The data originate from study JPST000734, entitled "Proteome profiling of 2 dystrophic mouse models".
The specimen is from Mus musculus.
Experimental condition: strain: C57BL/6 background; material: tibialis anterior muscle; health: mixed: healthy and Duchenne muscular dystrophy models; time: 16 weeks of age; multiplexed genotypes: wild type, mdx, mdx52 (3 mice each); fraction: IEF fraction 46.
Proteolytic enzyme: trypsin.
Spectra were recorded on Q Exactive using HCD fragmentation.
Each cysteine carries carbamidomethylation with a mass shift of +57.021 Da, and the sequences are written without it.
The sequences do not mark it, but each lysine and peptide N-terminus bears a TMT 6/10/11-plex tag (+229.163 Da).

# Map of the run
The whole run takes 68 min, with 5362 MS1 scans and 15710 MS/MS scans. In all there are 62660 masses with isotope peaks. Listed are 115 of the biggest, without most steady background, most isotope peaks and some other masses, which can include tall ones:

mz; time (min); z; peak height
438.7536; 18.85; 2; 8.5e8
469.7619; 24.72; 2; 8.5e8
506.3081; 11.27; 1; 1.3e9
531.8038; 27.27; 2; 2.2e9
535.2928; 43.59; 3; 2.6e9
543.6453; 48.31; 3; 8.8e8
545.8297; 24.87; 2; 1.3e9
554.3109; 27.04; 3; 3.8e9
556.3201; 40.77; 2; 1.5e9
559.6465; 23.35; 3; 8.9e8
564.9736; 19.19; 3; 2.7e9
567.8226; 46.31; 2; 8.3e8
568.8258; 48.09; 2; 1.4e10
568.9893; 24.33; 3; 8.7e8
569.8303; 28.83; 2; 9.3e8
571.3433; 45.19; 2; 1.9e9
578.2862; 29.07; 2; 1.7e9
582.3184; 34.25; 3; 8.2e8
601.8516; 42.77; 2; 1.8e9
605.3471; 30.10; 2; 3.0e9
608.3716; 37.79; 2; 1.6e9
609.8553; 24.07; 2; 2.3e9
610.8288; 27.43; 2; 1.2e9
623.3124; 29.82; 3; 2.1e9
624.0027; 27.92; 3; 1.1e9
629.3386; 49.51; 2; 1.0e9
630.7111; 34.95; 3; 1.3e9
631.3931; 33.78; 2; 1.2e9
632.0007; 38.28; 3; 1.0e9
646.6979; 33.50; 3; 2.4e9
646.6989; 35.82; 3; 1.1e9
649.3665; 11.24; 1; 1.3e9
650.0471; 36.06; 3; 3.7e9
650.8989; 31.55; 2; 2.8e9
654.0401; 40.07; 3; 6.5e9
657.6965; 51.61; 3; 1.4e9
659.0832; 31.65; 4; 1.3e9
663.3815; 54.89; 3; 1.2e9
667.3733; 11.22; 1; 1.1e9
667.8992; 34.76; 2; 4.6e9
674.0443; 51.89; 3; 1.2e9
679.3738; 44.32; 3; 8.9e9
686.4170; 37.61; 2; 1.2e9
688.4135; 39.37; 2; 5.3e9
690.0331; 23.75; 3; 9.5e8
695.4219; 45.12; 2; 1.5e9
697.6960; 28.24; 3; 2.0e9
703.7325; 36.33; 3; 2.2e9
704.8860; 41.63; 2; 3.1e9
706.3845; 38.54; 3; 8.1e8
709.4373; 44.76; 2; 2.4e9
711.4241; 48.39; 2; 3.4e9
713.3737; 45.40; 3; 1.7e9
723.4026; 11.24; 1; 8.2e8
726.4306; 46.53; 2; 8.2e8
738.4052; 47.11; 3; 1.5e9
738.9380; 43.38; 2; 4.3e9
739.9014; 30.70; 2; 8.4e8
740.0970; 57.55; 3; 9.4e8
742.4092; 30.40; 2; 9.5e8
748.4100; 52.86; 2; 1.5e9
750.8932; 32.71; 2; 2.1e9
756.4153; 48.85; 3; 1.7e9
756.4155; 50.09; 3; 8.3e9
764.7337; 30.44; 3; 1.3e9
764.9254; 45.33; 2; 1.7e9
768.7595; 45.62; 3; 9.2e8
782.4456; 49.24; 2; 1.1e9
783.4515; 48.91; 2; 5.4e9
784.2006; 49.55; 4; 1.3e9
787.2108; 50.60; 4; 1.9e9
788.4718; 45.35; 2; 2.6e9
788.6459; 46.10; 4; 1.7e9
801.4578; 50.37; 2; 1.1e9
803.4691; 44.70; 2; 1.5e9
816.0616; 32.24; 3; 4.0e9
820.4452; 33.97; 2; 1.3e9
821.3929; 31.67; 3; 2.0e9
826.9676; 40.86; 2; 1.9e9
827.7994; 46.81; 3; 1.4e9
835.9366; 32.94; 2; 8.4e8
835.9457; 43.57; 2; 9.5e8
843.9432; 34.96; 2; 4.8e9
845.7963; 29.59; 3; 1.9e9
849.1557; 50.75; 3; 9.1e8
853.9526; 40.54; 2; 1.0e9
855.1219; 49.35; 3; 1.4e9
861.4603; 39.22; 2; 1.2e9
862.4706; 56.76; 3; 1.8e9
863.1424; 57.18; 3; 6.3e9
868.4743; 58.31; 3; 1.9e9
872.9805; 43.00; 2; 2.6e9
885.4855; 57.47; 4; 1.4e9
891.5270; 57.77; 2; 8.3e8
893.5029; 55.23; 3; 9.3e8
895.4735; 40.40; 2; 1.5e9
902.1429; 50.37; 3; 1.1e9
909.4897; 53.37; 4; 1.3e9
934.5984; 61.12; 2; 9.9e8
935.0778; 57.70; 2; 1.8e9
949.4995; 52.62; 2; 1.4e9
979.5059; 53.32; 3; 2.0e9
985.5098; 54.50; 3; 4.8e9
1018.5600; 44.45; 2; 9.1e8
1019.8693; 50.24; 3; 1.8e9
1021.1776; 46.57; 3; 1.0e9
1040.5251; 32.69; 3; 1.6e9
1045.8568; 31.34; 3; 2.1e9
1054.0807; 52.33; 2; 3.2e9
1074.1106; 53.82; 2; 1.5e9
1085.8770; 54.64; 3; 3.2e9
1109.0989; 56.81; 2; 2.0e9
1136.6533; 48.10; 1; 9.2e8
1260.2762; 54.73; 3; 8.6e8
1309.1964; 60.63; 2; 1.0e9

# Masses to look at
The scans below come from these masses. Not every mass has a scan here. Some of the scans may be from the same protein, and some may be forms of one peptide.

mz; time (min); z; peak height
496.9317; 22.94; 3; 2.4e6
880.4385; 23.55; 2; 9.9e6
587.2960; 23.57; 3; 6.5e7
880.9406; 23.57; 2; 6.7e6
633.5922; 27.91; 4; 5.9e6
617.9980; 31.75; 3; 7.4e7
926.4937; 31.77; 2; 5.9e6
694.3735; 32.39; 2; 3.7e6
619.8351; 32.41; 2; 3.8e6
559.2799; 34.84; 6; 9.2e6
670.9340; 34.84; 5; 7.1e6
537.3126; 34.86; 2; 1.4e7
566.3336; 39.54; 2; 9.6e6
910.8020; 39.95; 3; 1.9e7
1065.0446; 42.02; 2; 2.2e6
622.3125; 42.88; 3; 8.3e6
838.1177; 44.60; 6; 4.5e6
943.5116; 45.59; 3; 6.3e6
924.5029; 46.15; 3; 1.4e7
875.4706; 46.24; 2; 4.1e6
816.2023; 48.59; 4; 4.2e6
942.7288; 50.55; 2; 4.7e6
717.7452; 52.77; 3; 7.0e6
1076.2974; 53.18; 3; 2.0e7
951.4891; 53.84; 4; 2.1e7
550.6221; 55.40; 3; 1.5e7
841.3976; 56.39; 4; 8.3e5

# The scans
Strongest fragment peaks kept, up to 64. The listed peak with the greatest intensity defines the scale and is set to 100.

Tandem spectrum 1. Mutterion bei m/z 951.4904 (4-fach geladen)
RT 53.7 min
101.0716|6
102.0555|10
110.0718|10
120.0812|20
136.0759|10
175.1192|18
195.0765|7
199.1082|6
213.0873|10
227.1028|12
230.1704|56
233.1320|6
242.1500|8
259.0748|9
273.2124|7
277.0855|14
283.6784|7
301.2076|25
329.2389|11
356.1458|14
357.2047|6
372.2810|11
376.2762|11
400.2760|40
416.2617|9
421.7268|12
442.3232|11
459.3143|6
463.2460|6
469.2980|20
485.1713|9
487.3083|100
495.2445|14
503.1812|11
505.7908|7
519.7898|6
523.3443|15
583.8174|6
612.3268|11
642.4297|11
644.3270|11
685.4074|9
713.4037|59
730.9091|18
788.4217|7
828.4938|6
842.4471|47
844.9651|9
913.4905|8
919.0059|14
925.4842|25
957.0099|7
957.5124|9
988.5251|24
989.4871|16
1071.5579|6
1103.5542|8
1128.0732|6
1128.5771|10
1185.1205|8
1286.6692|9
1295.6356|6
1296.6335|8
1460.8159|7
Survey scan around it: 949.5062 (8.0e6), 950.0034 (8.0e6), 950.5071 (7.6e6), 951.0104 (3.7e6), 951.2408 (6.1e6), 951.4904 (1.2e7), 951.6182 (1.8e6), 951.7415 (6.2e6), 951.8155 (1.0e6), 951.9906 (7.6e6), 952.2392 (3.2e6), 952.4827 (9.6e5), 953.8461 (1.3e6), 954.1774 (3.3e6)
Interpretation: AVSPEEM[Oxidation]LQGFLNNNSHLDKDCGELILQR at M+1, probable
Matched peaks: 175.1192 -> y1; 416.2617 -> y3; 642.4297 -> y5; 828.4938 -> y7; 988.5251 -> y8; 1103.5542 -> y9; 1460.8159 -> y10; 730.9091 -> y10++; 788.4217 -> y11++; 844.9651 -> y12++; 913.4905 -> y13++; 957.0099 -> y14++; 1128.0732 -> y17++; 1286.6692 -> y20++; 301.2076 -> b1; 400.2760 -> b2; 487.3083 -> b3; 713.4037 -> b5; 842.4471 -> b6; 989.4871 -> b7; 469.2980 -> b3-H2O; 925.4842 -> b7-CH4SO; 273.2124 -> a1; 372.2810 -> a2; 459.3143 -> a3; 685.4074 -> a5; 199.1082 -> internal PE-CO; 227.1028 -> internal PE; 242.1500 -> internal LQ; 259.0748 -> internal EM[Oxidation]-H2O; 277.0855 -> internal EM[Oxidation]; 356.1458 -> internal PEE; 503.1812 -> internal PEEM[Oxidation]; 101.0716 -> Q immonium; 102.0555 -> E immonium; 110.0718 -> H immonium; 120.0812 -> F immonium; 230.1704 -> tag ion; 957.5124 -> y14++ isotope; 1128.5771 -> y17++ isotope

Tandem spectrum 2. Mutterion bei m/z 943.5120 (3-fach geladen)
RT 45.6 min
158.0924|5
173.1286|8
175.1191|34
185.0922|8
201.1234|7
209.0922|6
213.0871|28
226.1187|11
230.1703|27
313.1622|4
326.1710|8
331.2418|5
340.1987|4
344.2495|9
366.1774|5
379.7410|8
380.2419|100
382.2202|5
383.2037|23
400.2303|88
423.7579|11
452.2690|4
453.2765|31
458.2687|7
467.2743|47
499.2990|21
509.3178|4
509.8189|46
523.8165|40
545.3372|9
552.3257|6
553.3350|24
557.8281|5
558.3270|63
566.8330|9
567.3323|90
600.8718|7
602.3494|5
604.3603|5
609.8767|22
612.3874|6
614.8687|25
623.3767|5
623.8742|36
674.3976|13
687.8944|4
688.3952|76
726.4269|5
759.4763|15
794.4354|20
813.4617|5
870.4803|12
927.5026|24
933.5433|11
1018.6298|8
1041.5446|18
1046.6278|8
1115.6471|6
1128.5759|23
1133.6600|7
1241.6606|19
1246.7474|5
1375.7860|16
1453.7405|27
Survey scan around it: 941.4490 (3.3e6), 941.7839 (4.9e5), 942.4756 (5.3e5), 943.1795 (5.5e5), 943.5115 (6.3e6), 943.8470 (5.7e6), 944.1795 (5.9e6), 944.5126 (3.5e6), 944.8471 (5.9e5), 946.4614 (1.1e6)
Interpretation: GKDSSISLEPDLSNGGSNIVPQR, secure
Matched peaks: 175.1191 -> y1; 400.2303 -> y3; 499.2990 -> y4; 612.3874 -> y5; 726.4269 -> y6; 813.4617 -> y7; 870.4803 -> y8; 927.5026 -> y9; 1041.5446 -> y10; 1128.5759 -> y11; 1241.6606 -> y12; 1453.7405 -> y14; 759.4763 -> b3; 380.2419 -> b3++; 423.7579 -> b4++; 933.5433 -> b5; 467.2743 -> b5++; 1046.6278 -> b6; 523.8165 -> b6++; 1133.6600 -> b7; 567.3323 -> b7++; 1246.7474 -> b8; 623.8742 -> b8++; 1375.7860 -> b9; 688.3952 -> b9++; 794.4354 -> b11++; 158.0924 -> y1-NH3; 382.2202 -> y3-H2O; 383.2037 -> y3-NH3; 458.2687 -> b5-H2O++; 1115.6471 -> b7-H2O; 558.3270 -> b7-H2O++; 614.8687 -> b8-H2O++; 1018.6298 -> a6; 173.1286 -> internal SI-CO; 185.0922 -> internal PD-CO; 201.1234 -> internal SI; 213.0871 -> internal PD; 226.1187 -> internal PQ; 326.1710 -> internal PDL; 230.1703 -> tag ion

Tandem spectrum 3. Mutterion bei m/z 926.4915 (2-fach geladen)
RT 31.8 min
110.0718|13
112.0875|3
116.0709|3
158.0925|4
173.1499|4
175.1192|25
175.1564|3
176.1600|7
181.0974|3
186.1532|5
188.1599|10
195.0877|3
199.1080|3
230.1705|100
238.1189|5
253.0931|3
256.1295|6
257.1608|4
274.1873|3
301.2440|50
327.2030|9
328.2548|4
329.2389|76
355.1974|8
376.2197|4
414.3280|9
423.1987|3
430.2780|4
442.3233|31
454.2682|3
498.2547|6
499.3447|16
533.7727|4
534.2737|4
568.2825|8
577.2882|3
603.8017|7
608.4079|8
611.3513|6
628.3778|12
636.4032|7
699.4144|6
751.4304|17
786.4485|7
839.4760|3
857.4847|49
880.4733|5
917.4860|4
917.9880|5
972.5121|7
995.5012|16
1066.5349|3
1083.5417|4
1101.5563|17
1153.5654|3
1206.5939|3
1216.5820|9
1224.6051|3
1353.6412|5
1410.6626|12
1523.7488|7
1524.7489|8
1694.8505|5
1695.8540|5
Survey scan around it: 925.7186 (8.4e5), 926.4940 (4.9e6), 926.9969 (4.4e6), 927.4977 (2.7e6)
Interpretation: VIGHDEDASAPTGVVR, secure
Matched peaks: 175.1192 -> y1; 274.1873 -> y2; 430.2780 -> y4; 628.3778 -> y6; 699.4144 -> y7; 786.4485 -> y8; 857.4847 -> y9; 972.5121 -> y10; 1101.5563 -> y11; 1216.5820 -> y12; 1353.6412 -> y13; 1410.6626 -> y14; 1523.7488 -> y15; 329.2389 -> b1; 442.3233 -> b2; 499.3447 -> b3; 636.4032 -> b4; 751.4304 -> b5; 880.4733 -> b6; 995.5012 -> b7; 1066.5349 -> b8; 533.7727 -> b8++; 1153.5654 -> b9; 577.2882 -> b9++; 1224.6051 -> b10; 158.0925 -> y1-NH3; 257.1608 -> y2-NH3; 611.3513 -> y6-NH3; 839.4760 -> y9-H2O; 1083.5417 -> y11-H2O; 568.2825 -> b9-H2O++; 1206.5939 -> b10-H2O; 603.8017 -> b10-H2O++; 301.2440 -> a1; 414.3280 -> a2; 608.4079 -> a4; 917.4860 -> parent-H2O++; 917.9880 -> parent-NH3++; 181.0974 -> internal PT-H2O; 195.0877 -> internal GH; 199.1080 -> internal PT; 238.1189 -> internal SAP-H2O; 253.0931 -> internal HD; 256.1295 -> internal SAP; 355.1974 -> internal PTGV; 423.1987 -> internal IGHD; 454.2682 -> internal PTGVV; 110.0718 -> H immonium; 112.0875 -> R-NH3 immonium; 230.1705 -> tag ion; 534.2737 -> b8++ isotope; 1524.7489 -> y15 isotope

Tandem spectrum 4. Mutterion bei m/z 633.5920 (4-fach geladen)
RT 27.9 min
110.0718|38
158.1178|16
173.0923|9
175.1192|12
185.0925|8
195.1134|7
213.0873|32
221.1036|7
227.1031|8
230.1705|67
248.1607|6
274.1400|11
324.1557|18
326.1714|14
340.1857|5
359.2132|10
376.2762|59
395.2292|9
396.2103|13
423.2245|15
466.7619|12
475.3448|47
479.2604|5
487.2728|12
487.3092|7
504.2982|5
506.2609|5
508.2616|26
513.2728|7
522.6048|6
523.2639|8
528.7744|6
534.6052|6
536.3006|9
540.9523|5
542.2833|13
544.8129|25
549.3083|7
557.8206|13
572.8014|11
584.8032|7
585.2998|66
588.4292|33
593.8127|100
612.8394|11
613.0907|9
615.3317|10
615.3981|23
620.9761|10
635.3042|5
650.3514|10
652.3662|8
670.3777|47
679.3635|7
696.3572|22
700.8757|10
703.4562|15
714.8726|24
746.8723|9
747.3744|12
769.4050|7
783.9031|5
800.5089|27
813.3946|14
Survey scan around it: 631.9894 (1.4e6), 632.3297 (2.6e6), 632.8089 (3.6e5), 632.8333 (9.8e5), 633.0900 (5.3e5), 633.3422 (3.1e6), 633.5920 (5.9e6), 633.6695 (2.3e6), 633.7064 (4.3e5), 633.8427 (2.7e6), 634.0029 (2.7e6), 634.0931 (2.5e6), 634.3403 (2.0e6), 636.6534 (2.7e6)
Interpretation: EQQM[Oxidation]DEKEHTPDIVK at M+1, secure
Matched peaks: 376.2762 -> y1; 475.3448 -> y2; 588.4292 -> y3; 703.4562 -> y4; 800.5089 -> y5; 359.2132 -> b1; 487.2728 -> b2; 615.3317 -> b3; 746.8723 -> b8++; 813.3946 -> b5-CH4SO; 326.1714 -> internal PDI; 110.0718 -> H immonium; 230.1705 -> tag ion; 747.3744 -> b8++ isotope

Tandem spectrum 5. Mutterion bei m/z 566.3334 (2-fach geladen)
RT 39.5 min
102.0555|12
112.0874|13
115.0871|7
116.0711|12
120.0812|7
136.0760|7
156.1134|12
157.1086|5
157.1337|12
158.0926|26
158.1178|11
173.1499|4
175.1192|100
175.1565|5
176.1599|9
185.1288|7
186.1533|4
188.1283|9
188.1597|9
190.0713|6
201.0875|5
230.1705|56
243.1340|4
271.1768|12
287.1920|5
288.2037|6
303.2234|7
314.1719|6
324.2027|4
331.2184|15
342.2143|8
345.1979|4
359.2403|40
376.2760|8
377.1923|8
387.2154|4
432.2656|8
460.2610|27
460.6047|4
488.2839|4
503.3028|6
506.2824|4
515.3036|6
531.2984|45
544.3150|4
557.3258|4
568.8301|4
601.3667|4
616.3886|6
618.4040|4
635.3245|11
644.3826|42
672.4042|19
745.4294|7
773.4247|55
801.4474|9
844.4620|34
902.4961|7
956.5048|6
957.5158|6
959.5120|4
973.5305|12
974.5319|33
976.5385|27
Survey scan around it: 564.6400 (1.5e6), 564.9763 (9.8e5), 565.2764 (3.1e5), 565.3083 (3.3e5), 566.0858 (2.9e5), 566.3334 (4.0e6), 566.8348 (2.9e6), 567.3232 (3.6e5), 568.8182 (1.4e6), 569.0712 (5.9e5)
Interpretation: TEALEALR, secure
Matched peaks: 175.1192 -> y1; 288.2037 -> y2; 359.2403 -> y3; 488.2839 -> y4; 601.3667 -> y5; 672.4042 -> y6; 801.4474 -> y7; 331.2184 -> b1; 460.2610 -> b2; 531.2984 -> b3; 644.3826 -> b4; 773.4247 -> b5; 844.4620 -> b6; 157.1086 -> y1-H2O; 158.0926 -> y1-NH3; 271.1768 -> y2-NH3; 342.2143 -> y3-NH3; 303.2234 -> a1; 432.2656 -> a2; 503.3028 -> a3; 616.3886 -> a4; 745.4294 -> a5; 557.3258 -> parent-H2O++; 157.1337 -> internal AL-CO; 185.1288 -> internal AL; 201.0875 -> internal EA; 243.1340 -> internal LE; 314.1719 -> internal EAL; 102.0555 -> E immonium; 112.0874 -> R-NH3 immonium; 230.1705 -> tag ion

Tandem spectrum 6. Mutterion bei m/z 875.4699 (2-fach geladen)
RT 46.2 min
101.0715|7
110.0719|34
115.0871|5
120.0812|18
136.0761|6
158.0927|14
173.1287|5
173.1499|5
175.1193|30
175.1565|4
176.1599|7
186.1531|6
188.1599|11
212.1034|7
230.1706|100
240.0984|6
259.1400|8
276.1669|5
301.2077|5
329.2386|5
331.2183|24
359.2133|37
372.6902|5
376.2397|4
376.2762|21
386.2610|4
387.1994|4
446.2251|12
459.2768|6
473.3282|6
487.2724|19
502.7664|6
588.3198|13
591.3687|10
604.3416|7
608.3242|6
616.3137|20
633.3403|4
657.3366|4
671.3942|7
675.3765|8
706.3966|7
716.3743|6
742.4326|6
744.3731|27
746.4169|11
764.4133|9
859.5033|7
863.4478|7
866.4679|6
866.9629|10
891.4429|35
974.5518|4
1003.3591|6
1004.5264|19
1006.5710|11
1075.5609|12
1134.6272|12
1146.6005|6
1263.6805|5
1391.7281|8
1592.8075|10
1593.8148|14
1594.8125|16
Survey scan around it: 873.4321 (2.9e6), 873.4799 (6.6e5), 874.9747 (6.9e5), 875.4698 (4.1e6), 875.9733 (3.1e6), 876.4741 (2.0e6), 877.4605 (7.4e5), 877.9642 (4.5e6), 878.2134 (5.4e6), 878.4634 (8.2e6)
Interpretation: EQEQFLAASLQTR, secure
Matched peaks: 175.1193 -> y1; 276.1669 -> y2; 604.3416 -> y5; 675.3765 -> y6; 746.4169 -> y7; 859.5033 -> y8; 1006.5710 -> y9; 1134.6272 -> y10; 1263.6805 -> y11; 1391.7281 -> y12; 359.2133 -> b1; 487.2724 -> b2; 616.3137 -> b3; 744.3731 -> b4; 891.4429 -> b5; 1004.5264 -> b6; 1075.5609 -> b7; 1146.6005 -> b8; 158.0927 -> y1-NH3; 259.1400 -> y2-NH3; 387.1994 -> y3-NH3; 331.2183 -> a1; 459.2768 -> a2; 588.3198 -> a3; 716.3743 -> a4; 863.4478 -> a5; 866.4679 -> parent-H2O++; 866.9629 -> parent-NH3++; 101.0715 -> Q immonium; 120.0812 -> F immonium; 230.1706 -> tag ion

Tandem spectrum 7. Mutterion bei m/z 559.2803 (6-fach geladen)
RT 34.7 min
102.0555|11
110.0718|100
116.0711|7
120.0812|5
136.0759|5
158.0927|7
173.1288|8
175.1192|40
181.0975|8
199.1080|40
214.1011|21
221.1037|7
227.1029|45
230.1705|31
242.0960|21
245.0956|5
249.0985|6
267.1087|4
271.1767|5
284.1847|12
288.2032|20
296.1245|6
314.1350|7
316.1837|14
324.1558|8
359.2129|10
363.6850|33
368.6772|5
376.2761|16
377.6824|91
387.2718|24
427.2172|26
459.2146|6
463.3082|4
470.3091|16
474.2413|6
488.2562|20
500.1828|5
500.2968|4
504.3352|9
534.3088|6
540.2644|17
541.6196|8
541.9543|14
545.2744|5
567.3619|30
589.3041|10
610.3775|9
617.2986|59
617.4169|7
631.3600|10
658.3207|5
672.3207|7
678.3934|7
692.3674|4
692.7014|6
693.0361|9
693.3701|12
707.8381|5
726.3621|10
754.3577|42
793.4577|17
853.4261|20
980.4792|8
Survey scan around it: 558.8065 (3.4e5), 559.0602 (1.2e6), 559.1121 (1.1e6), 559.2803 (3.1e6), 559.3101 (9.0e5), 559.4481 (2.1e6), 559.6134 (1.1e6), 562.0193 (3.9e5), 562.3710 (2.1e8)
Interpretation: EEEHVPEPESIVHREEEHAPEPM[Oxidation]VLR at M+1, probable; EEEHVPEPESIVHREEEHAPEP[Oxidation]MVLR at M+1, outside chance
Matched peaks, assuming the first: 175.1192 -> y1; 288.2032 -> y2; 387.2718 -> y3; 534.3088 -> y4; 631.3600 -> y5; 316.1837 -> y5++; 359.2129 -> b1; 488.2562 -> b2; 617.2986 -> b3; 754.3577 -> b4; 377.6824 -> b4++; 853.4261 -> b5; 427.2172 -> b5++; 540.2644 -> b7++; 158.0927 -> y1-NH3; 271.1767 -> y2-NH3; 470.3091 -> y4-CH4SO; 567.3619 -> y5-CH4SO; 284.1847 -> y5-CH4SO++; 793.4577 -> y7-CH4SO; 368.6772 -> b4-H2O++; 589.3041 -> a3; 726.3621 -> a4; 199.1080 -> internal PE-CO; 227.1029 -> internal PE; 245.0956 -> internal PM[Oxidation]; 249.0985 -> internal EH-H2O; 267.1087 -> internal EH; 296.1245 -> internal PES-H2O; 314.1350 -> internal PES; 324.1558 -> internal PEP; 102.0555 -> E immonium; 110.0718 -> H immonium; 230.1705 -> tag ion

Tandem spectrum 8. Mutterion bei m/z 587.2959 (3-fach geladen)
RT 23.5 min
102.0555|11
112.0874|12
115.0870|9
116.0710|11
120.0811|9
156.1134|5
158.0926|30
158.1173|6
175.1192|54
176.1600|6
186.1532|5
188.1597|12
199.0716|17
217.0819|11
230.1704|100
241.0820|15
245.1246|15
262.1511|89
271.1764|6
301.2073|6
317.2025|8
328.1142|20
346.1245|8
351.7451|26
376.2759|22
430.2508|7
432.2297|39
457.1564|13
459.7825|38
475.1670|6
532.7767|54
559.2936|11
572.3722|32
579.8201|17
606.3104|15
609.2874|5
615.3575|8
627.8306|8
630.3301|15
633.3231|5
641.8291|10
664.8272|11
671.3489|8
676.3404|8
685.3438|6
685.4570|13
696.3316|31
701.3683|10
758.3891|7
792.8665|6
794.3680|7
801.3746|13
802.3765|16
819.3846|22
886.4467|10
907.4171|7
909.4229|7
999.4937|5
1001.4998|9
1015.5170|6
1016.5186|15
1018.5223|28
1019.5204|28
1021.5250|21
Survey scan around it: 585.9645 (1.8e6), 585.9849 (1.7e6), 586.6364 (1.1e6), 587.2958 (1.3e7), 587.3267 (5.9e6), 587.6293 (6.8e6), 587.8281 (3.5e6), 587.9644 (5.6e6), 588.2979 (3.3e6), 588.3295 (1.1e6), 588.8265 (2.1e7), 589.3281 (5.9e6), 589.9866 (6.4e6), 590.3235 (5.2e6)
Interpretation: SDCKDFASESR, secure
Matched peaks: 175.1192 -> y1; 262.1511 -> y2; 696.3316 -> y6; 664.8272 -> y9++; 317.2025 -> b1; 432.2297 -> b2; 532.7767 -> b5++; 606.3104 -> b6++; 641.8291 -> b7++; 685.3438 -> b8++; 158.0926 -> y1-NH3; 245.1246 -> y2-NH3; 676.3404 -> b8-H2O++; 633.3231 -> internal DCK; 102.0555 -> E immonium; 112.0874 -> R-NH3 immonium; 120.0811 -> F immonium; 230.1704 -> tag ion
Apparently also in the isolation window: AEEAAGQLR, charge 2, m/z 587.33; its peaks: 430.2508 -> b2; 559.2936 -> b3; 615.3575 -> y6; 630.3301 -> b4; 701.3683 -> b5; 758.3891 -> b6; 886.4467 -> b7

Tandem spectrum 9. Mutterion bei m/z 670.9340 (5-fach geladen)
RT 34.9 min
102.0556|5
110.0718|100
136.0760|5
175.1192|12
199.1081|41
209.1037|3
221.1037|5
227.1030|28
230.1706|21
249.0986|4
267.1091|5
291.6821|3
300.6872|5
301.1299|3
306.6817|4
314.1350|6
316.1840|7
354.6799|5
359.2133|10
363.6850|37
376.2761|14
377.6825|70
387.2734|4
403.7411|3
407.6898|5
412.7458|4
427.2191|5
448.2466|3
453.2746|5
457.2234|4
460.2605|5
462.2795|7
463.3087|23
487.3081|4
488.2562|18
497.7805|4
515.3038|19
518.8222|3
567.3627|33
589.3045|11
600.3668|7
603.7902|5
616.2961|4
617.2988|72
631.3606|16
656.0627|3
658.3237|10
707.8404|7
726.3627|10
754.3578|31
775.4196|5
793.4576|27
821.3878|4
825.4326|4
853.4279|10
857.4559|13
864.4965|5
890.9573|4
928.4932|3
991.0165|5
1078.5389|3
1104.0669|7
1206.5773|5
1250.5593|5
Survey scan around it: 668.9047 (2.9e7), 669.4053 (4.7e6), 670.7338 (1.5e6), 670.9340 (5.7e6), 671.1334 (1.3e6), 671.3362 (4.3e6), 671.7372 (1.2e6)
Interpretation: EEEHVPEPESIVHREEEHAPEPM[Oxidation]VLR at M+1, favoured; EEEHVPEPESIVHREEEHAPEP[Oxidation]MVLR at M+1, outside chance
Matched peaks, assuming the first: 175.1192 -> y1; 387.2734 -> y3; 631.3606 -> y5; 316.1840 -> y5++; 857.4559 -> y7; 928.4932 -> y8; 359.2133 -> b1; 488.2562 -> b2; 617.2988 -> b3; 754.3578 -> b4; 377.6825 -> b4++; 853.4279 -> b5; 427.2191 -> b5++; 567.3627 -> y5-CH4SO; 793.4576 -> y7-CH4SO; 864.4965 -> y8-CH4SO; 460.2605 -> a2; 589.3045 -> a3; 726.3627 -> a4; 825.4326 -> a5; 199.1081 -> internal PE-CO; 209.1037 -> internal HA; 227.1030 -> internal PE; 249.0986 -> internal EH-H2O; 267.1091 -> internal EH; 314.1350 -> internal PES; 102.0556 -> E immonium; 110.0718 -> H immonium; 230.1706 -> tag ion

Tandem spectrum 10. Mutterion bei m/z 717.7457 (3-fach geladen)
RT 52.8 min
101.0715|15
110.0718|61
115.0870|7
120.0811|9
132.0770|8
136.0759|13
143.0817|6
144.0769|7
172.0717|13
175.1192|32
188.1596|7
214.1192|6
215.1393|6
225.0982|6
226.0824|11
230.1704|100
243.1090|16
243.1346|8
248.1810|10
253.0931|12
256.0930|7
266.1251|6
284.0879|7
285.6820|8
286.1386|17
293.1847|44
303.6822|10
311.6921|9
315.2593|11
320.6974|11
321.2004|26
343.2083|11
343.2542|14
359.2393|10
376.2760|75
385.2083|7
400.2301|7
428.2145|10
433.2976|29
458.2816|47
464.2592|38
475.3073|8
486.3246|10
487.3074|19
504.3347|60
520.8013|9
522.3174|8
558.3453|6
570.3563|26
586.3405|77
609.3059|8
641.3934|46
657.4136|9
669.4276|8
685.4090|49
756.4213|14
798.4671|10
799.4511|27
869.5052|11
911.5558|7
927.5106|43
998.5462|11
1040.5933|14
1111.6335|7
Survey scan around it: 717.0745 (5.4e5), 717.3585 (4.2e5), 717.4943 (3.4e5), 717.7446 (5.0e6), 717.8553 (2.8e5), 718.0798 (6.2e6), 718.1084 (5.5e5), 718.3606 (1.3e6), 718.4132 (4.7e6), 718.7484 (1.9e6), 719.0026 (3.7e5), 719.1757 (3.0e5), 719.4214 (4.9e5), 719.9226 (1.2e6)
Interpretation: IDQVNQLLELDHQK, secure
Matched peaks: 376.2760 -> y1; 504.3347 -> y2; 641.3934 -> y3; 321.2004 -> y3++; 756.4213 -> y4; 869.5052 -> y5; 998.5462 -> y6; 1111.6335 -> y7; 343.2542 -> b1; 458.2816 -> b2; 586.3405 -> b3; 685.4090 -> b4; 799.4511 -> b5; 927.5106 -> b6; 1040.5933 -> b7; 486.3246 -> y2-H2O; 487.3074 -> y2-NH3; 315.2593 -> a1; 558.3453 -> a3; 657.4136 -> a4; 214.1192 -> internal VN; 215.1393 -> internal LE-CO; 225.0982 -> internal DH-CO; 243.1090 -> internal NQ; 243.1346 -> internal LE; 253.0931 -> internal DH; 266.1251 -> internal HQ; 101.0715 -> Q immonium; 110.0718 -> H immonium; 230.1704 -> tag ion

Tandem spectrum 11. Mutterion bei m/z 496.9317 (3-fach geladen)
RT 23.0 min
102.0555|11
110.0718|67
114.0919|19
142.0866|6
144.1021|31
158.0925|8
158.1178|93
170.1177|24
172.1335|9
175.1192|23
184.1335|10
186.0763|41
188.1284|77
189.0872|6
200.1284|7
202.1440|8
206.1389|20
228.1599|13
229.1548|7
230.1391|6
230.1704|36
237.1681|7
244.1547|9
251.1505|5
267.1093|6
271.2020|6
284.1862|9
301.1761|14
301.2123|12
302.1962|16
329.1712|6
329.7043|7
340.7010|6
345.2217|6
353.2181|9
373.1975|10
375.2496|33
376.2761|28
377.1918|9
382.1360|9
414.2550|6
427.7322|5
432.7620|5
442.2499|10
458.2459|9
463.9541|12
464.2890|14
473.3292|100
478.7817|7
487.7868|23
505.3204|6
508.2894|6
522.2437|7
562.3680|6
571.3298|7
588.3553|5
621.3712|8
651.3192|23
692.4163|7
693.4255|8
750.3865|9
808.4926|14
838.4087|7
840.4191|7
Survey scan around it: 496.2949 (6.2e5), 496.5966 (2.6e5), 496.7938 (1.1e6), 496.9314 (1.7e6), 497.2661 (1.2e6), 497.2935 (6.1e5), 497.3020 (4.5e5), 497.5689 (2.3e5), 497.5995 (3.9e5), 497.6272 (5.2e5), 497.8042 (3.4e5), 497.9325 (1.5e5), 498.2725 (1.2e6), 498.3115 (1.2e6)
Interpretation: M[Dioxidation]EIHEDPK, probable
Matched peaks: 376.2761 -> y1; 473.3292 -> y2; 237.1681 -> y2++; 588.3553 -> y3; 427.7322 -> y5++; 522.2437 -> b2; 571.3298 -> y3-NH3; 382.1360 -> internal HED; 102.0555 -> E immonium; 110.0718 -> H immonium; 230.1704 -> tag ion

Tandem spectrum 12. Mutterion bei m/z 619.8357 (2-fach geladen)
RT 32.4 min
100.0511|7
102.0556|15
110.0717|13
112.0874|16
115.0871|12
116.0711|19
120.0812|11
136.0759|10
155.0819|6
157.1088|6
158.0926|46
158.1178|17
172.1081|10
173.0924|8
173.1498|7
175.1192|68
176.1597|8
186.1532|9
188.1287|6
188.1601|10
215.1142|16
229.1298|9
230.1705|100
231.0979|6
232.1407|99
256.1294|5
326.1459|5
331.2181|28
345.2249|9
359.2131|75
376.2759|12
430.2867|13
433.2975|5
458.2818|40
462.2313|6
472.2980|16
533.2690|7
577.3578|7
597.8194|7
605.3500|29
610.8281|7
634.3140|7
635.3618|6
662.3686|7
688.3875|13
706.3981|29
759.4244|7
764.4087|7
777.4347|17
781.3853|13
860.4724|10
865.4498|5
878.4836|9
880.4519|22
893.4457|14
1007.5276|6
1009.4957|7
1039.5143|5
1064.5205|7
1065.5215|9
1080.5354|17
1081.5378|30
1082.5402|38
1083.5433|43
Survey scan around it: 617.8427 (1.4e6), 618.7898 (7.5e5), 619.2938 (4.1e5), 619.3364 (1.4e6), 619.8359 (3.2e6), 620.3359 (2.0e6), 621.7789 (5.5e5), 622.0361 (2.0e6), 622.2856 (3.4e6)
Interpretation: EVFTATEGR, secure
Matched peaks: 175.1192 -> y1; 232.1407 -> y2; 462.2313 -> y4; 533.2690 -> y5; 634.3140 -> y6; 781.3853 -> y7; 880.4519 -> y8; 359.2131 -> b1; 458.2818 -> b2; 605.3500 -> b3; 706.3981 -> b4; 777.4347 -> b5; 878.4836 -> b6; 1007.5276 -> b7; 157.1088 -> y1-H2O; 158.0926 -> y1-NH3; 215.1142 -> y2-NH3; 688.3875 -> b4-H2O; 759.4244 -> b5-H2O; 860.4724 -> b6-H2O; 331.2181 -> a1; 430.2867 -> a2; 577.3578 -> a3; 610.8281 -> parent-H2O++; 155.0819 -> internal TA-H2O; 173.0924 -> internal TA; 231.0979 -> internal TE; 102.0556 -> E immonium; 112.0874 -> R-NH3 immonium; 120.0812 -> F immonium; 230.1705 -> tag ion

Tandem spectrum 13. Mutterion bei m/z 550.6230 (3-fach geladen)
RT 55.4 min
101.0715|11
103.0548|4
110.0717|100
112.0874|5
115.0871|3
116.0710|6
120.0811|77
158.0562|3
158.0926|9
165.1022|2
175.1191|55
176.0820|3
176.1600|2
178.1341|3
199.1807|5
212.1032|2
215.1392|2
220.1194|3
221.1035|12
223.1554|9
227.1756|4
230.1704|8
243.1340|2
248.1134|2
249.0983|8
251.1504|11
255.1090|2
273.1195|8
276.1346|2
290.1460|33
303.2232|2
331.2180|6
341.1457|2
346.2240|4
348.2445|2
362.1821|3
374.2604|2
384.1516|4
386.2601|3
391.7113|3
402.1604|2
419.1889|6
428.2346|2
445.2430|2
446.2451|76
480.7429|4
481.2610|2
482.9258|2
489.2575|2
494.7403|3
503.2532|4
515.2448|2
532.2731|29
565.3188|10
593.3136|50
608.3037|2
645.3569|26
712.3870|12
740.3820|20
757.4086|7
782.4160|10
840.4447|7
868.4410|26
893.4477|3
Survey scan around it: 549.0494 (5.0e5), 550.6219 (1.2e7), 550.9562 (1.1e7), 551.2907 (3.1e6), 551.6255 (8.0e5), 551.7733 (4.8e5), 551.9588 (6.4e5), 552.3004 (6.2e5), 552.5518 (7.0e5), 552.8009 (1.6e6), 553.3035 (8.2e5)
Interpretation: TDFFQHLLEDR, secure
Matched peaks: 175.1191 -> y1; 290.1460 -> y2; 419.1889 -> y3; 532.2731 -> y4; 645.3569 -> y5; 782.4160 -> y6; 391.7113 -> y6++; 331.2180 -> b1; 446.2451 -> b2; 593.3136 -> b3; 740.3820 -> b4; 868.4410 -> b5; 503.2532 -> b6++; 158.0926 -> y1-NH3; 273.1195 -> y2-NH3; 402.1604 -> y3-NH3; 515.2448 -> y4-NH3; 893.4477 -> y7-NH3; 428.2346 -> b2-H2O; 494.7403 -> b6-NH3++; 303.2232 -> a1; 565.3188 -> a3; 712.3870 -> a4; 840.4447 -> a5; 199.1807 -> internal LL-CO; 215.1392 -> internal LE-CO; 223.1554 -> internal HL-CO; 227.1756 -> internal LL; 243.1340 -> internal LE; 251.1504 -> internal HL; 276.1346 -> internal FQ; 101.0715 -> Q immonium; 110.0717 -> H immonium; 112.0874 -> R-NH3 immonium; 120.0811 -> F immonium; 230.1704 -> tag ion

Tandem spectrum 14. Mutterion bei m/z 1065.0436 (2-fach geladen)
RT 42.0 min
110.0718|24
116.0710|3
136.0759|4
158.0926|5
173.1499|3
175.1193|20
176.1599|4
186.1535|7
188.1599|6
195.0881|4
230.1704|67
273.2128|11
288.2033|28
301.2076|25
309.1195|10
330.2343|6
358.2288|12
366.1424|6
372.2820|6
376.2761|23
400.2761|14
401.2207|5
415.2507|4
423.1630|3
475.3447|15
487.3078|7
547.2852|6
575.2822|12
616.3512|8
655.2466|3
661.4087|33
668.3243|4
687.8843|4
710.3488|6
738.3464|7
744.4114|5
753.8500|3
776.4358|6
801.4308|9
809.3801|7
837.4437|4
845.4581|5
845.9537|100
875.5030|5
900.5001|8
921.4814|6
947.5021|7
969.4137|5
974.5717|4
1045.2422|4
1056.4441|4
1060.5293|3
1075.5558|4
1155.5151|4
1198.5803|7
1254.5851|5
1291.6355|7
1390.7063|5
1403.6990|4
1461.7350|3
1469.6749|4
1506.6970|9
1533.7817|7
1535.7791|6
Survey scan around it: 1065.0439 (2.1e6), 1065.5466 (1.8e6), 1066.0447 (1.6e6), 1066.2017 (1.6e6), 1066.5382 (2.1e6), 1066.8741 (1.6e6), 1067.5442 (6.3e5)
Interpretation: QGCYACSVVVDGEVK, secure
Matched peaks: 376.2761 -> y1; 475.3447 -> y2; 661.4087 -> y4; 776.4358 -> y5; 875.5030 -> y6; 974.5717 -> y7; 358.2288 -> b1; 415.2507 -> b2; 575.2822 -> b3; 738.3464 -> b4; 809.3801 -> b5; 969.4137 -> b6; 1056.4441 -> b7; 1155.5151 -> b8; 1254.5851 -> b9; 330.2343 -> a1; 547.2852 -> a3; 710.3488 -> a4; 136.0759 -> Y immonium; 230.1704 -> tag ion

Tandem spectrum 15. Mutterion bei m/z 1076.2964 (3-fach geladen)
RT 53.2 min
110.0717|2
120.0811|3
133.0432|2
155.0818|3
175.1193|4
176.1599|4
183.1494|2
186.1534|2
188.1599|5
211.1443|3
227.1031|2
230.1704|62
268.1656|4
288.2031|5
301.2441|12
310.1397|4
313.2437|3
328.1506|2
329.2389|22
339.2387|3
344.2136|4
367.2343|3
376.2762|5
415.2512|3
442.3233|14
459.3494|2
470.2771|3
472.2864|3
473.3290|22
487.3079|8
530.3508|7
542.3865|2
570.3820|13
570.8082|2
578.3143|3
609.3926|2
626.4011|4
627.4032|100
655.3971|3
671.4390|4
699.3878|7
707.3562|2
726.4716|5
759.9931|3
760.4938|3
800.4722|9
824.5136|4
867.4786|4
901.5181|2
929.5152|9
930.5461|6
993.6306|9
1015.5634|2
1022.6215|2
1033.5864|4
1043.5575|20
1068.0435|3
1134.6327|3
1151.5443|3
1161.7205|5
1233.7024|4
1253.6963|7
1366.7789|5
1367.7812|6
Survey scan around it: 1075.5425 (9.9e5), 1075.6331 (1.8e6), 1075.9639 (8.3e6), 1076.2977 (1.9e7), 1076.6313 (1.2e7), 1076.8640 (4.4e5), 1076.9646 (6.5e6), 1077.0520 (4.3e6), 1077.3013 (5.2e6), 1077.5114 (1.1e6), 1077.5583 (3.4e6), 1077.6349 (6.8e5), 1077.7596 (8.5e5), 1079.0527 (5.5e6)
Interpretation: VLQTEENPLLPDEKPAPGLVPGPK at M+1, probable
Matched peaks: 376.2762 -> y1; 473.3290 -> y2; 530.3508 -> y3; 627.4032 -> y4; 726.4716 -> y5; 993.6306 -> y8; 1161.7205 -> y10; 759.9931 -> y11++; 824.5136 -> y12++; 930.5461 -> y14++; 329.2389 -> b1; 442.3233 -> b2; 570.3820 -> b3; 800.4722 -> b5; 929.5152 -> b6; 1043.5575 -> b7; 1253.6963 -> b9; 1366.7789 -> b10; 609.3926 -> y4-H2O; 301.2441 -> a1; 542.3865 -> a3; 901.5181 -> a6; 1015.5634 -> a7; 155.0818 -> internal PG; 183.1494 -> internal PL-CO; 211.1443 -> internal PL; 268.1656 -> internal PGL; 367.2343 -> internal PGLV; 487.3079 -> internal EK; 655.3971 -> internal EKPA; 699.3878 -> internal PDEK; 867.4786 -> internal PDEKPA; 230.1704 -> tag ion; 760.4938 -> y11++ isotope; 1367.7812 -> b10 isotope

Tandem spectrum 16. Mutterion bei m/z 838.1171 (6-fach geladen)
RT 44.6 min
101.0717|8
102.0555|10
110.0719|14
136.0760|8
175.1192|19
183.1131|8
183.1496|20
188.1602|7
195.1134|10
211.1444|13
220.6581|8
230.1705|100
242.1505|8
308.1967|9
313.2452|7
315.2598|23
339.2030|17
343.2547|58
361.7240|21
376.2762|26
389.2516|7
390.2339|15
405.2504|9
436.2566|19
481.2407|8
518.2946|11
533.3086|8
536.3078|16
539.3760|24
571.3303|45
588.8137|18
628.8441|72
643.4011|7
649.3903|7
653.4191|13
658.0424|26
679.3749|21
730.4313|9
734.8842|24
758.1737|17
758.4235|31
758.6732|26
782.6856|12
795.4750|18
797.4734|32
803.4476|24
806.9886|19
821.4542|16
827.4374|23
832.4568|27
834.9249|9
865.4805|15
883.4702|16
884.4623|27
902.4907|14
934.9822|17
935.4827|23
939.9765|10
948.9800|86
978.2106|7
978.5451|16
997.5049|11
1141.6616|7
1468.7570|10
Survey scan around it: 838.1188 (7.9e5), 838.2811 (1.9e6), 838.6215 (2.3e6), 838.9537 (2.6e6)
Interpretation: LPVNSGVEVEREDNEPPPLQVSPTSKPTVPN[Deamidated]DKHEEITR at M+1, favoured; LPVNSGVEVEREDNEPPPLQ[Deamidated]VSPTSKPTVPN[Deamidated]DKHEEITR, outside chance
Matched peaks, assuming the first: 175.1192 -> y1; 389.2516 -> y3; 518.2946 -> y4; 1141.6616 -> y7; 571.3303 -> y7++; 628.8441 -> y8++; 1468.7570 -> y10; 734.8842 -> y10++; 883.4702 -> y13++; 803.4476 -> y17+++; 832.4568 -> y18+++; 865.4805 -> y19+++; 978.2106 -> y22+++; 343.2547 -> b1; 539.3760 -> b3; 653.4191 -> b4; 797.4734 -> b6; 827.4374 -> b13++; 884.4623 -> b14++; 948.9800 -> b15++; 997.5049 -> b16++; 939.9765 -> b15-H2O++; 315.2598 -> a1; 183.1496 -> internal PL-CO; 195.1134 -> internal PP; 211.1444 -> internal PL; 242.1505 -> internal LQ; 308.1967 -> internal PPL; 339.2030 -> internal PLQ; 405.2504 -> internal PPPL; 436.2566 -> internal PPLQ; 533.3086 -> internal PPPLQ; 643.4011 -> internal PTSK; 101.0717 -> Q immonium; 102.0555 -> E immonium; 110.0719 -> H immonium; 230.1705 -> tag ion; 978.5451 -> y22+++ isotope

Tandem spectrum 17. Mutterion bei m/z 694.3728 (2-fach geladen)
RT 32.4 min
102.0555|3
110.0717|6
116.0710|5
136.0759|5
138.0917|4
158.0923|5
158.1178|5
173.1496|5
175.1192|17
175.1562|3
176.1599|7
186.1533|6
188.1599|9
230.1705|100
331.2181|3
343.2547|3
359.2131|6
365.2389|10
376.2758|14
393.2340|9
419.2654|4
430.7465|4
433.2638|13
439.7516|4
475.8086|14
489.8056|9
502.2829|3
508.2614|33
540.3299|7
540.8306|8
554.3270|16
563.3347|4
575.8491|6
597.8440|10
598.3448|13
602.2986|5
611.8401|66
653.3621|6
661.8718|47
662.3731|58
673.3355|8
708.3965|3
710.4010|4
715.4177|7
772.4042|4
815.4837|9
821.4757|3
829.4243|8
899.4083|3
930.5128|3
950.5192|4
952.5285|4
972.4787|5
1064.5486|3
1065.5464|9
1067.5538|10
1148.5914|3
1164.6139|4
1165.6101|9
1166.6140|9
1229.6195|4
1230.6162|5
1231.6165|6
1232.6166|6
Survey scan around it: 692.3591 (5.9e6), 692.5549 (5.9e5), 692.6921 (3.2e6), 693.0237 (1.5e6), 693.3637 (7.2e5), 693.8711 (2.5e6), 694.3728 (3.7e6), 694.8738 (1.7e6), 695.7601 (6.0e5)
Interpretation: ENEAVGE[Methyl]LQR, uncertain
Matched peaks: 175.1192 -> y1; 359.2131 -> b1; 602.2986 -> b3; 673.3355 -> b4; 772.4042 -> b5; 829.4243 -> b6; 972.4787 -> b7; 158.0923 -> y1-NH3; 1067.5538 -> b8-H2O; 331.2181 -> a1; 102.0555 -> E immonium; 230.1705 -> tag ion

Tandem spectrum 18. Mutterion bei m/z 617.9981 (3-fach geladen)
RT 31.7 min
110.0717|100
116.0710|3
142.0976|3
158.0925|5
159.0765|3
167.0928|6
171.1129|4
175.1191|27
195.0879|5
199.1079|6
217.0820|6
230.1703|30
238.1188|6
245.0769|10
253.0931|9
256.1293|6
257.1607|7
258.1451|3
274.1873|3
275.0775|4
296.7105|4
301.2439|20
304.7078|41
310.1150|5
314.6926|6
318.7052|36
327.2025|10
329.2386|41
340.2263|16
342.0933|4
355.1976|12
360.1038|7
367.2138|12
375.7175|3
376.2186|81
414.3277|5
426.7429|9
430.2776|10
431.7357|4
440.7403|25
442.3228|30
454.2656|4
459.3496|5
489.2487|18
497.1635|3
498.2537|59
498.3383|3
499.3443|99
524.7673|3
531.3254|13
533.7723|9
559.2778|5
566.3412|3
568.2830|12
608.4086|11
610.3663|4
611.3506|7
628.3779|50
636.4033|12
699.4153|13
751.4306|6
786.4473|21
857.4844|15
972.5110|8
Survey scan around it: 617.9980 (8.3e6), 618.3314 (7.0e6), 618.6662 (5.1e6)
The same neutral mass as scan 3, at another charge and at about the same time. Shared peaks include that scan's y1, y2, y4, y6, y7, y8, y9 and y10.
Interpretation: VIGHDEDASAPTGVVR, secure
Matched peaks: 175.1191 -> y1; 274.1873 -> y2; 430.2776 -> y4; 531.3254 -> y5; 628.3779 -> y6; 314.6926 -> y6++; 699.4153 -> y7; 786.4473 -> y8; 857.4844 -> y9; 972.5110 -> y10; 329.2386 -> b1; 442.3228 -> b2; 499.3443 -> b3; 636.4033 -> b4; 318.7052 -> b4++; 751.4306 -> b5; 376.2186 -> b5++; 440.7403 -> b6++; 498.2537 -> b7++; 533.7723 -> b8++; 158.0925 -> y1-NH3; 257.1607 -> y2-NH3; 610.3663 -> y6-H2O; 611.3506 -> y6-NH3; 367.2138 -> b5-H2O++; 431.7357 -> b6-H2O++; 489.2487 -> b7-H2O++; 524.7673 -> b8-H2O++; 568.2830 -> b9-H2O++; 301.2439 -> a1; 414.3277 -> a2; 608.4086 -> a4; 159.0765 -> internal AS; 167.0928 -> internal GH-CO; 171.1129 -> internal IG; 195.0879 -> internal GH; 199.1079 -> internal PT; 217.0820 -> internal DE-CO; 238.1188 -> internal SAP-H2O; 245.0769 -> internal DE; 253.0931 -> internal HD; 256.1293 -> internal SAP; 258.1451 -> internal TGV; 310.1150 -> internal GHD; 342.0933 -> internal DED-H2O; 355.1976 -> internal PTGV; 360.1038 -> internal DED; 454.2656 -> internal PTGVV; 497.1635 -> internal HDED; 110.0717 -> H immonium; 230.1703 -> tag ion

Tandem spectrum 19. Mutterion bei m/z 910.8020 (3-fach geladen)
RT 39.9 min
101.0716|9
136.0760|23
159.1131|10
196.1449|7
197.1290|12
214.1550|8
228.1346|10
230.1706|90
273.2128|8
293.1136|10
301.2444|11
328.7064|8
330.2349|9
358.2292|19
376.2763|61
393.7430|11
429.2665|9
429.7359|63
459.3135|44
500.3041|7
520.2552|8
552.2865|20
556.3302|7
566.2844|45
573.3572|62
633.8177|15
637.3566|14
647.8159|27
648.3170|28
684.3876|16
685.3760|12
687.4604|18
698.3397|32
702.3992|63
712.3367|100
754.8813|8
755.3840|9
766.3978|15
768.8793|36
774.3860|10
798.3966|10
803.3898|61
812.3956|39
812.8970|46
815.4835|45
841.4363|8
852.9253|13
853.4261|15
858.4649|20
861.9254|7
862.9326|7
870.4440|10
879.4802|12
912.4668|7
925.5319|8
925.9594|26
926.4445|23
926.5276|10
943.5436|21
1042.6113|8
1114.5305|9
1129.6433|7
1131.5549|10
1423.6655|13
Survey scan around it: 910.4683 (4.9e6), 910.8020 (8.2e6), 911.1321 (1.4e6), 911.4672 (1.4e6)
Interpretation: QAARSDSGEYELSVQIENM[Oxidation]K at M+1, secure
Matched peaks: 376.2763 -> y1; 637.3566 -> y3; 766.3978 -> y4; 879.4802 -> y5; 358.2292 -> b1; 429.2665 -> b2; 500.3041 -> b3; 328.7064 -> b4++; 858.4649 -> b6; 429.7359 -> b6++; 1131.5549 -> b9; 566.2844 -> b9++; 647.8159 -> b10++; 1423.6655 -> b11; 712.3367 -> b11++; 768.8793 -> b12++; 812.3956 -> b13++; 861.9254 -> b14++; 925.9594 -> b15++; 459.3135 -> y2-CH4SO; 573.3572 -> y3-CH4SO; 702.3992 -> y4-CH4SO; 815.4835 -> y5-CH4SO; 943.5436 -> y6-CH4SO; 1042.6113 -> y7-CH4SO; 1129.6433 -> y8-CH4SO; 841.4363 -> b6-NH3; 1114.5305 -> b9-NH3; 803.3898 -> b13-H2O++; 852.9253 -> b14-H2O++; 330.2349 -> a1; 228.1346 -> internal VQ; 293.1136 -> internal EY; 101.0716 -> Q immonium; 136.0760 -> Y immonium; 230.1706 -> tag ion; 648.3170 -> b10++ isotope; 812.8970 -> b13++ isotope; 853.4261 -> b14-H2O++ isotope

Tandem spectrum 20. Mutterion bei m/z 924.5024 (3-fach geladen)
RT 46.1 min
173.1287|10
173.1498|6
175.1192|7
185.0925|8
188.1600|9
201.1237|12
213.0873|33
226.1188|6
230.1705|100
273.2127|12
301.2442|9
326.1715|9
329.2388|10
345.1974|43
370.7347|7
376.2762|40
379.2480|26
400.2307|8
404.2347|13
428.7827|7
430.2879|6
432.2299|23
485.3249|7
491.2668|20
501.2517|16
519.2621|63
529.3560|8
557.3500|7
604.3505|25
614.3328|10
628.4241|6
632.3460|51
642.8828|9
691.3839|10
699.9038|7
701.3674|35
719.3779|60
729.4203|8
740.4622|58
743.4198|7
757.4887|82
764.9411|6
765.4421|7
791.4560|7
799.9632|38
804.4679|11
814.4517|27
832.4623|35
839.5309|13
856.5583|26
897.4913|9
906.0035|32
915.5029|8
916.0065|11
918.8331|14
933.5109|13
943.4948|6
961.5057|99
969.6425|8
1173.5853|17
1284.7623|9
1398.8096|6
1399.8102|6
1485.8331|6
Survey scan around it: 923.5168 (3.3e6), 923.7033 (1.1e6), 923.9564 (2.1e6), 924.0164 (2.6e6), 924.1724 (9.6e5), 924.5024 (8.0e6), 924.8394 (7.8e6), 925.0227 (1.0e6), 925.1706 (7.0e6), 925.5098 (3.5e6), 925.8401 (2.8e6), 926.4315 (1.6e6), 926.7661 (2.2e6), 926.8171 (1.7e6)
Interpretation: DSSISLEPDLSNGGSNIVPQRK, secure
Matched peaks: 376.2762 -> y1; 757.4887 -> y4; 379.2480 -> y4++; 856.5583 -> y5; 428.7827 -> y5++; 969.6425 -> y6; 485.3249 -> y6++; 1284.7623 -> y10; 642.8828 -> y10++; 1398.8096 -> y11; 699.9038 -> y11++; 1485.8331 -> y12; 743.4198 -> y12++; 799.9632 -> y13++; 906.0035 -> y15++; 345.1974 -> b1; 432.2299 -> b2; 519.2621 -> b3; 632.3460 -> b4; 719.3779 -> b5; 832.4623 -> b6; 961.5057 -> b7; 1173.5853 -> b9; 740.4622 -> y4-NH3; 370.7347 -> y4-NH3++; 839.5309 -> y5-NH3; 791.4560 -> y13-NH3++; 897.4913 -> y15-NH3++; 501.2517 -> b3-H2O; 614.3328 -> b4-H2O; 701.3674 -> b5-H2O; 814.4517 -> b6-H2O; 943.4948 -> b7-H2O; 404.2347 -> a2; 491.2668 -> a3; 604.3505 -> a4; 691.3839 -> a5; 804.4679 -> a6; 933.5109 -> a7; 918.8331 -> parent-NH3+++; 173.1287 -> internal SI-CO; 185.0925 -> internal PD-CO; 201.1237 -> internal SI; 213.0873 -> internal PD; 226.1188 -> internal PQ; 326.1715 -> internal PDL; 230.1705 -> tag ion; 1399.8102 -> y11 isotope

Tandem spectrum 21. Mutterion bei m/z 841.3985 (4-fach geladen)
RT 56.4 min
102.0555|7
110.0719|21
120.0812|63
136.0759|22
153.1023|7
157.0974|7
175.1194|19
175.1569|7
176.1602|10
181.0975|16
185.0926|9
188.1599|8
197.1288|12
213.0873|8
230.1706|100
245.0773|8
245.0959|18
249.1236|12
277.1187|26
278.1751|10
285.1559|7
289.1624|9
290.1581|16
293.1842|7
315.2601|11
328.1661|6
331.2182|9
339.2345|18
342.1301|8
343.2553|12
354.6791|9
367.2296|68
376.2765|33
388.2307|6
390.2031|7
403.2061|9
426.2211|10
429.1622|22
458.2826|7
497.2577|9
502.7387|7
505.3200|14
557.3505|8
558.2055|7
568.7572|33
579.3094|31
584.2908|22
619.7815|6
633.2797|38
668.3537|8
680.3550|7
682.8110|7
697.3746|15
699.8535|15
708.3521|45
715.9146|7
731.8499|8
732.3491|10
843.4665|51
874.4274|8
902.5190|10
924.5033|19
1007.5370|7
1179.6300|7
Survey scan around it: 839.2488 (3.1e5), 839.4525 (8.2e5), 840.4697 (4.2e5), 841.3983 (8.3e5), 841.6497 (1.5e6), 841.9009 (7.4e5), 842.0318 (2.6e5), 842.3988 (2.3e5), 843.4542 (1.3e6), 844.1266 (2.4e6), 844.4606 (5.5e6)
Interpretation: HPDEPSEDEVFELFPM[Oxidation]FM[Oxidation]GGLLSAHNR, secure
Matched peaks: 175.1194 -> y1; 289.1624 -> y2; 426.2211 -> y3; 497.2577 -> y4; 584.2908 -> y5; 697.3746 -> y6; 924.5033 -> y9; 731.8499 -> y13++; 367.2296 -> b1; 579.3094 -> b3; 290.1581 -> b3++; 708.3521 -> b4; 354.6791 -> b4++; 403.2061 -> b5++; 568.7572 -> b8++; 633.2797 -> b9++; 682.8110 -> b10++; 1007.5370 -> y10-CH4SO; 699.8535 -> y13-CH4SO++; 874.4274 -> b6-H2O; 339.2345 -> a1; 680.3550 -> a4; 157.0974 -> internal PS-CO; 185.0926 -> internal PS; 213.0873 -> internal PD; 245.0773 -> internal DE; 245.0959 -> internal PM[Oxidation]; 249.1236 -> internal FE-CO; 277.1187 -> internal FE; 342.1301 -> internal PDE; 390.2031 -> internal FEL; 429.1622 -> internal DEPS; 558.2055 -> internal PSEDE; 102.0555 -> E immonium; 110.0719 -> H immonium; 120.0812 -> F immonium; 230.1706 -> tag ion; 732.3491 -> y13++ isotope

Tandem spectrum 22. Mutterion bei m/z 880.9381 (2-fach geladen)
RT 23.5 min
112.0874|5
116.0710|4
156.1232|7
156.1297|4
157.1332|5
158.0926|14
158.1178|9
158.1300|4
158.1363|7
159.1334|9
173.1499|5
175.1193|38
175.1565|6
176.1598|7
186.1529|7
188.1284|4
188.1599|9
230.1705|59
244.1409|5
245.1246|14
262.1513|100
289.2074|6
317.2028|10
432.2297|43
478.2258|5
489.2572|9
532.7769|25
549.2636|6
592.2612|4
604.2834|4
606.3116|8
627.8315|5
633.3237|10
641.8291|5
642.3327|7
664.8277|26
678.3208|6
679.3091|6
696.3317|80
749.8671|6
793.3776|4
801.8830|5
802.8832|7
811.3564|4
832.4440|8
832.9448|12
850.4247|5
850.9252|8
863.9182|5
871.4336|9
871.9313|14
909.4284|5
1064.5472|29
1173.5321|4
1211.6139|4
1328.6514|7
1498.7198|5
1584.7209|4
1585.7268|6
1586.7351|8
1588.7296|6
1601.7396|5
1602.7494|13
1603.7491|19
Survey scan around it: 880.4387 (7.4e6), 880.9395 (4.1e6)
Interpretation: SDCKDFASESR at M+1, secure
Matched peaks: 175.1193 -> y1; 262.1513 -> y2; 478.2258 -> y4; 549.2636 -> y5; 696.3317 -> y6; 811.3564 -> y7; 1328.6514 -> y9; 664.8277 -> y9++; 317.2028 -> b1; 432.2297 -> b2; 592.2612 -> b3; 1064.5472 -> b5; 532.7769 -> b5++; 1211.6139 -> b6; 606.3116 -> b6++; 641.8291 -> b7++; 1498.7198 -> b9; 749.8671 -> b9++; 793.3776 -> b10++; 158.0926 -> y1-NH3; 244.1409 -> y2-H2O; 245.1246 -> y2-NH3; 678.3208 -> y6-H2O; 679.3091 -> y6-NH3; 289.2074 -> a1; 871.4336 -> parent-H2O++; 871.9313 -> parent-NH3++; 633.3237 -> internal DCK; 112.0874 -> R-NH3 immonium; 230.1705 -> tag ion; 642.3327 -> b7++ isotope

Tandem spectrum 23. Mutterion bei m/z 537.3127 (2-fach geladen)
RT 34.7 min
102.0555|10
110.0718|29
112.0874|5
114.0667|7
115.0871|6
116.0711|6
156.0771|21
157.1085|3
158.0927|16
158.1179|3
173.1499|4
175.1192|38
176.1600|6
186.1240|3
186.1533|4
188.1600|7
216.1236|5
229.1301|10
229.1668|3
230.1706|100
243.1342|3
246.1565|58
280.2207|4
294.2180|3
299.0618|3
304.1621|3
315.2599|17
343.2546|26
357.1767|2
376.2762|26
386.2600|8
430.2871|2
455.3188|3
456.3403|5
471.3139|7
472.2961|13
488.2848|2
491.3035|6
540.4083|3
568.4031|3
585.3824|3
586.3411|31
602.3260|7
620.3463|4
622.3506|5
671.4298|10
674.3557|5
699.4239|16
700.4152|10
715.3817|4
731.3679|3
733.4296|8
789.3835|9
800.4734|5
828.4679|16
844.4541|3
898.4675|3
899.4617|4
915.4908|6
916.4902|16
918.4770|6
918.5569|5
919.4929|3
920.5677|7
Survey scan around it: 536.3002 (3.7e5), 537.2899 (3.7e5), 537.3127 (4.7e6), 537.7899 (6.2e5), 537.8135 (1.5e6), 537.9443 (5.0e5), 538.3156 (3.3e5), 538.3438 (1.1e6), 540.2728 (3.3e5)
Interpretation: LENLEAR, probable
Matched peaks: 175.1192 -> y1; 246.1565 -> y2; 488.2848 -> y4; 602.3260 -> y5; 731.3679 -> y6; 343.2546 -> b1; 472.2961 -> b2; 586.3411 -> b3; 699.4239 -> b4; 828.4679 -> b5; 157.1085 -> y1-H2O; 158.0927 -> y1-NH3; 229.1301 -> y2-NH3; 315.2599 -> a1; 671.4298 -> a4; 800.4734 -> a5; 357.1767 -> internal ENL; 102.0555 -> E immonium; 112.0874 -> R-NH3 immonium; 230.1706 -> tag ion

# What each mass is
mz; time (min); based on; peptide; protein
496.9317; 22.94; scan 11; M[Dioxidation]EIHEDPK; Mybpc2
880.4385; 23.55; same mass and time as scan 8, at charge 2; SDCKDFASESR; Trap1
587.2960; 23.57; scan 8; SDCKDFASESR; Trap1
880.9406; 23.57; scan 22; SDCKDFASESR at M+1; Trap1
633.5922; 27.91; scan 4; EQQM[Oxidation]DEKEHTPDIVK at M+1; Rbsn
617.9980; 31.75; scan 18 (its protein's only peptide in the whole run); VIGHDEDASAPTGVVR; Irgm1 (rests on one peptide)
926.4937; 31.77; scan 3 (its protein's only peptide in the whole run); VIGHDEDASAPTGVVR; Irgm1 (rests on one peptide)
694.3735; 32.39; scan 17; ENEAVGE[Methyl]LQR (only a guess); Cmya5, if the peptide is right
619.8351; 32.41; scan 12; EVFTATEGR; Mybpc2
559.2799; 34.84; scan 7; EEEHVPEPESIVHREEEHAPEPM[Oxidation]VLR at M+1 (site uncertain); Cmya5
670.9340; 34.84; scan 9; EEEHVPEPESIVHREEEHAPEPM[Oxidation]VLR at M+1 (site uncertain); Cmya5
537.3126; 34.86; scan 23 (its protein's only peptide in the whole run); LENLEAR; Predicted gene, 55359 (A0A2I3BQS8) (rests on one peptide)
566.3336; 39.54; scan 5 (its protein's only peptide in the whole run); TEALEALR; Golga5 (rests on one peptide)
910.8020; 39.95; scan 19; QAARSDSGEYELSVQIENM[Oxidation]K at M+1; Mybpc2
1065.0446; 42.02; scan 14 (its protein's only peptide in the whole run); QGCYACSVVVDGEVK; Pik3r1 (rests on one peptide)
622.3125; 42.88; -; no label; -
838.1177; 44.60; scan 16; LPVNSGVEVEREDNEPPPLQVSPTSKPTVPN[Deamidated]DKHEEITR at M+1 (uncertain); Cmya5
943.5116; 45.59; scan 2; GKDSSISLEPDLSNGGSNIVPQR; Cmya5
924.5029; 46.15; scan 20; DSSISLEPDLSNGGSNIVPQRK; Cmya5
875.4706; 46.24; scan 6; EQEQFLAASLQTR; Rbsn
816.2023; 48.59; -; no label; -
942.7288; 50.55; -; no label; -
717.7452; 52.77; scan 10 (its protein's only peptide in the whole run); IDQVNQLLELDHQK; Cops2 (rests on one peptide)
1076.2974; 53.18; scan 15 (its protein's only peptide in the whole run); VLQTEENPLLPDEKPAPGLVPGPK at M+1; a variant or close relative of Art3 (rests on one peptide)
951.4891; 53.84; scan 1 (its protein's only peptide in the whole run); AVSPEEM[Oxidation]LQGFLNNNSHLDKDCGELILQR at M+1; Serhl (rests on one peptide)
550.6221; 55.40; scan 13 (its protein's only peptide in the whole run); TDFFQHLLEDR; Sec24b (rests on one peptide)
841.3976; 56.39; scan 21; HPDEPSEDEVFELFPM[Oxidation]FM[Oxidation]GGLLSAHNR; Nlrx1

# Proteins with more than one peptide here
- Scans 2, 7, 9, 16 and 20: 4 peptides of Cardiomyopathy-associated protein 5 (Cmya5, E9QLJ0). These scans cover residues 262-285, 633-658 and 1527-1565 of its 3676 residues. Scan 17 may belong here too.
- Scans 4 and 6: 2 peptides of Rabenosyn-5 (Rbsn, Q80Y56). These scans cover residues 262-276 and 532-544 of its 783 residues.
- Scans 11, 12 and 19: 3 peptides of Myosin-binding protein C, fast-type (Mybpc2, Q5XKE0). These scans cover residues 578-586, 896-915 and 1081-1088 of its 1136 residues.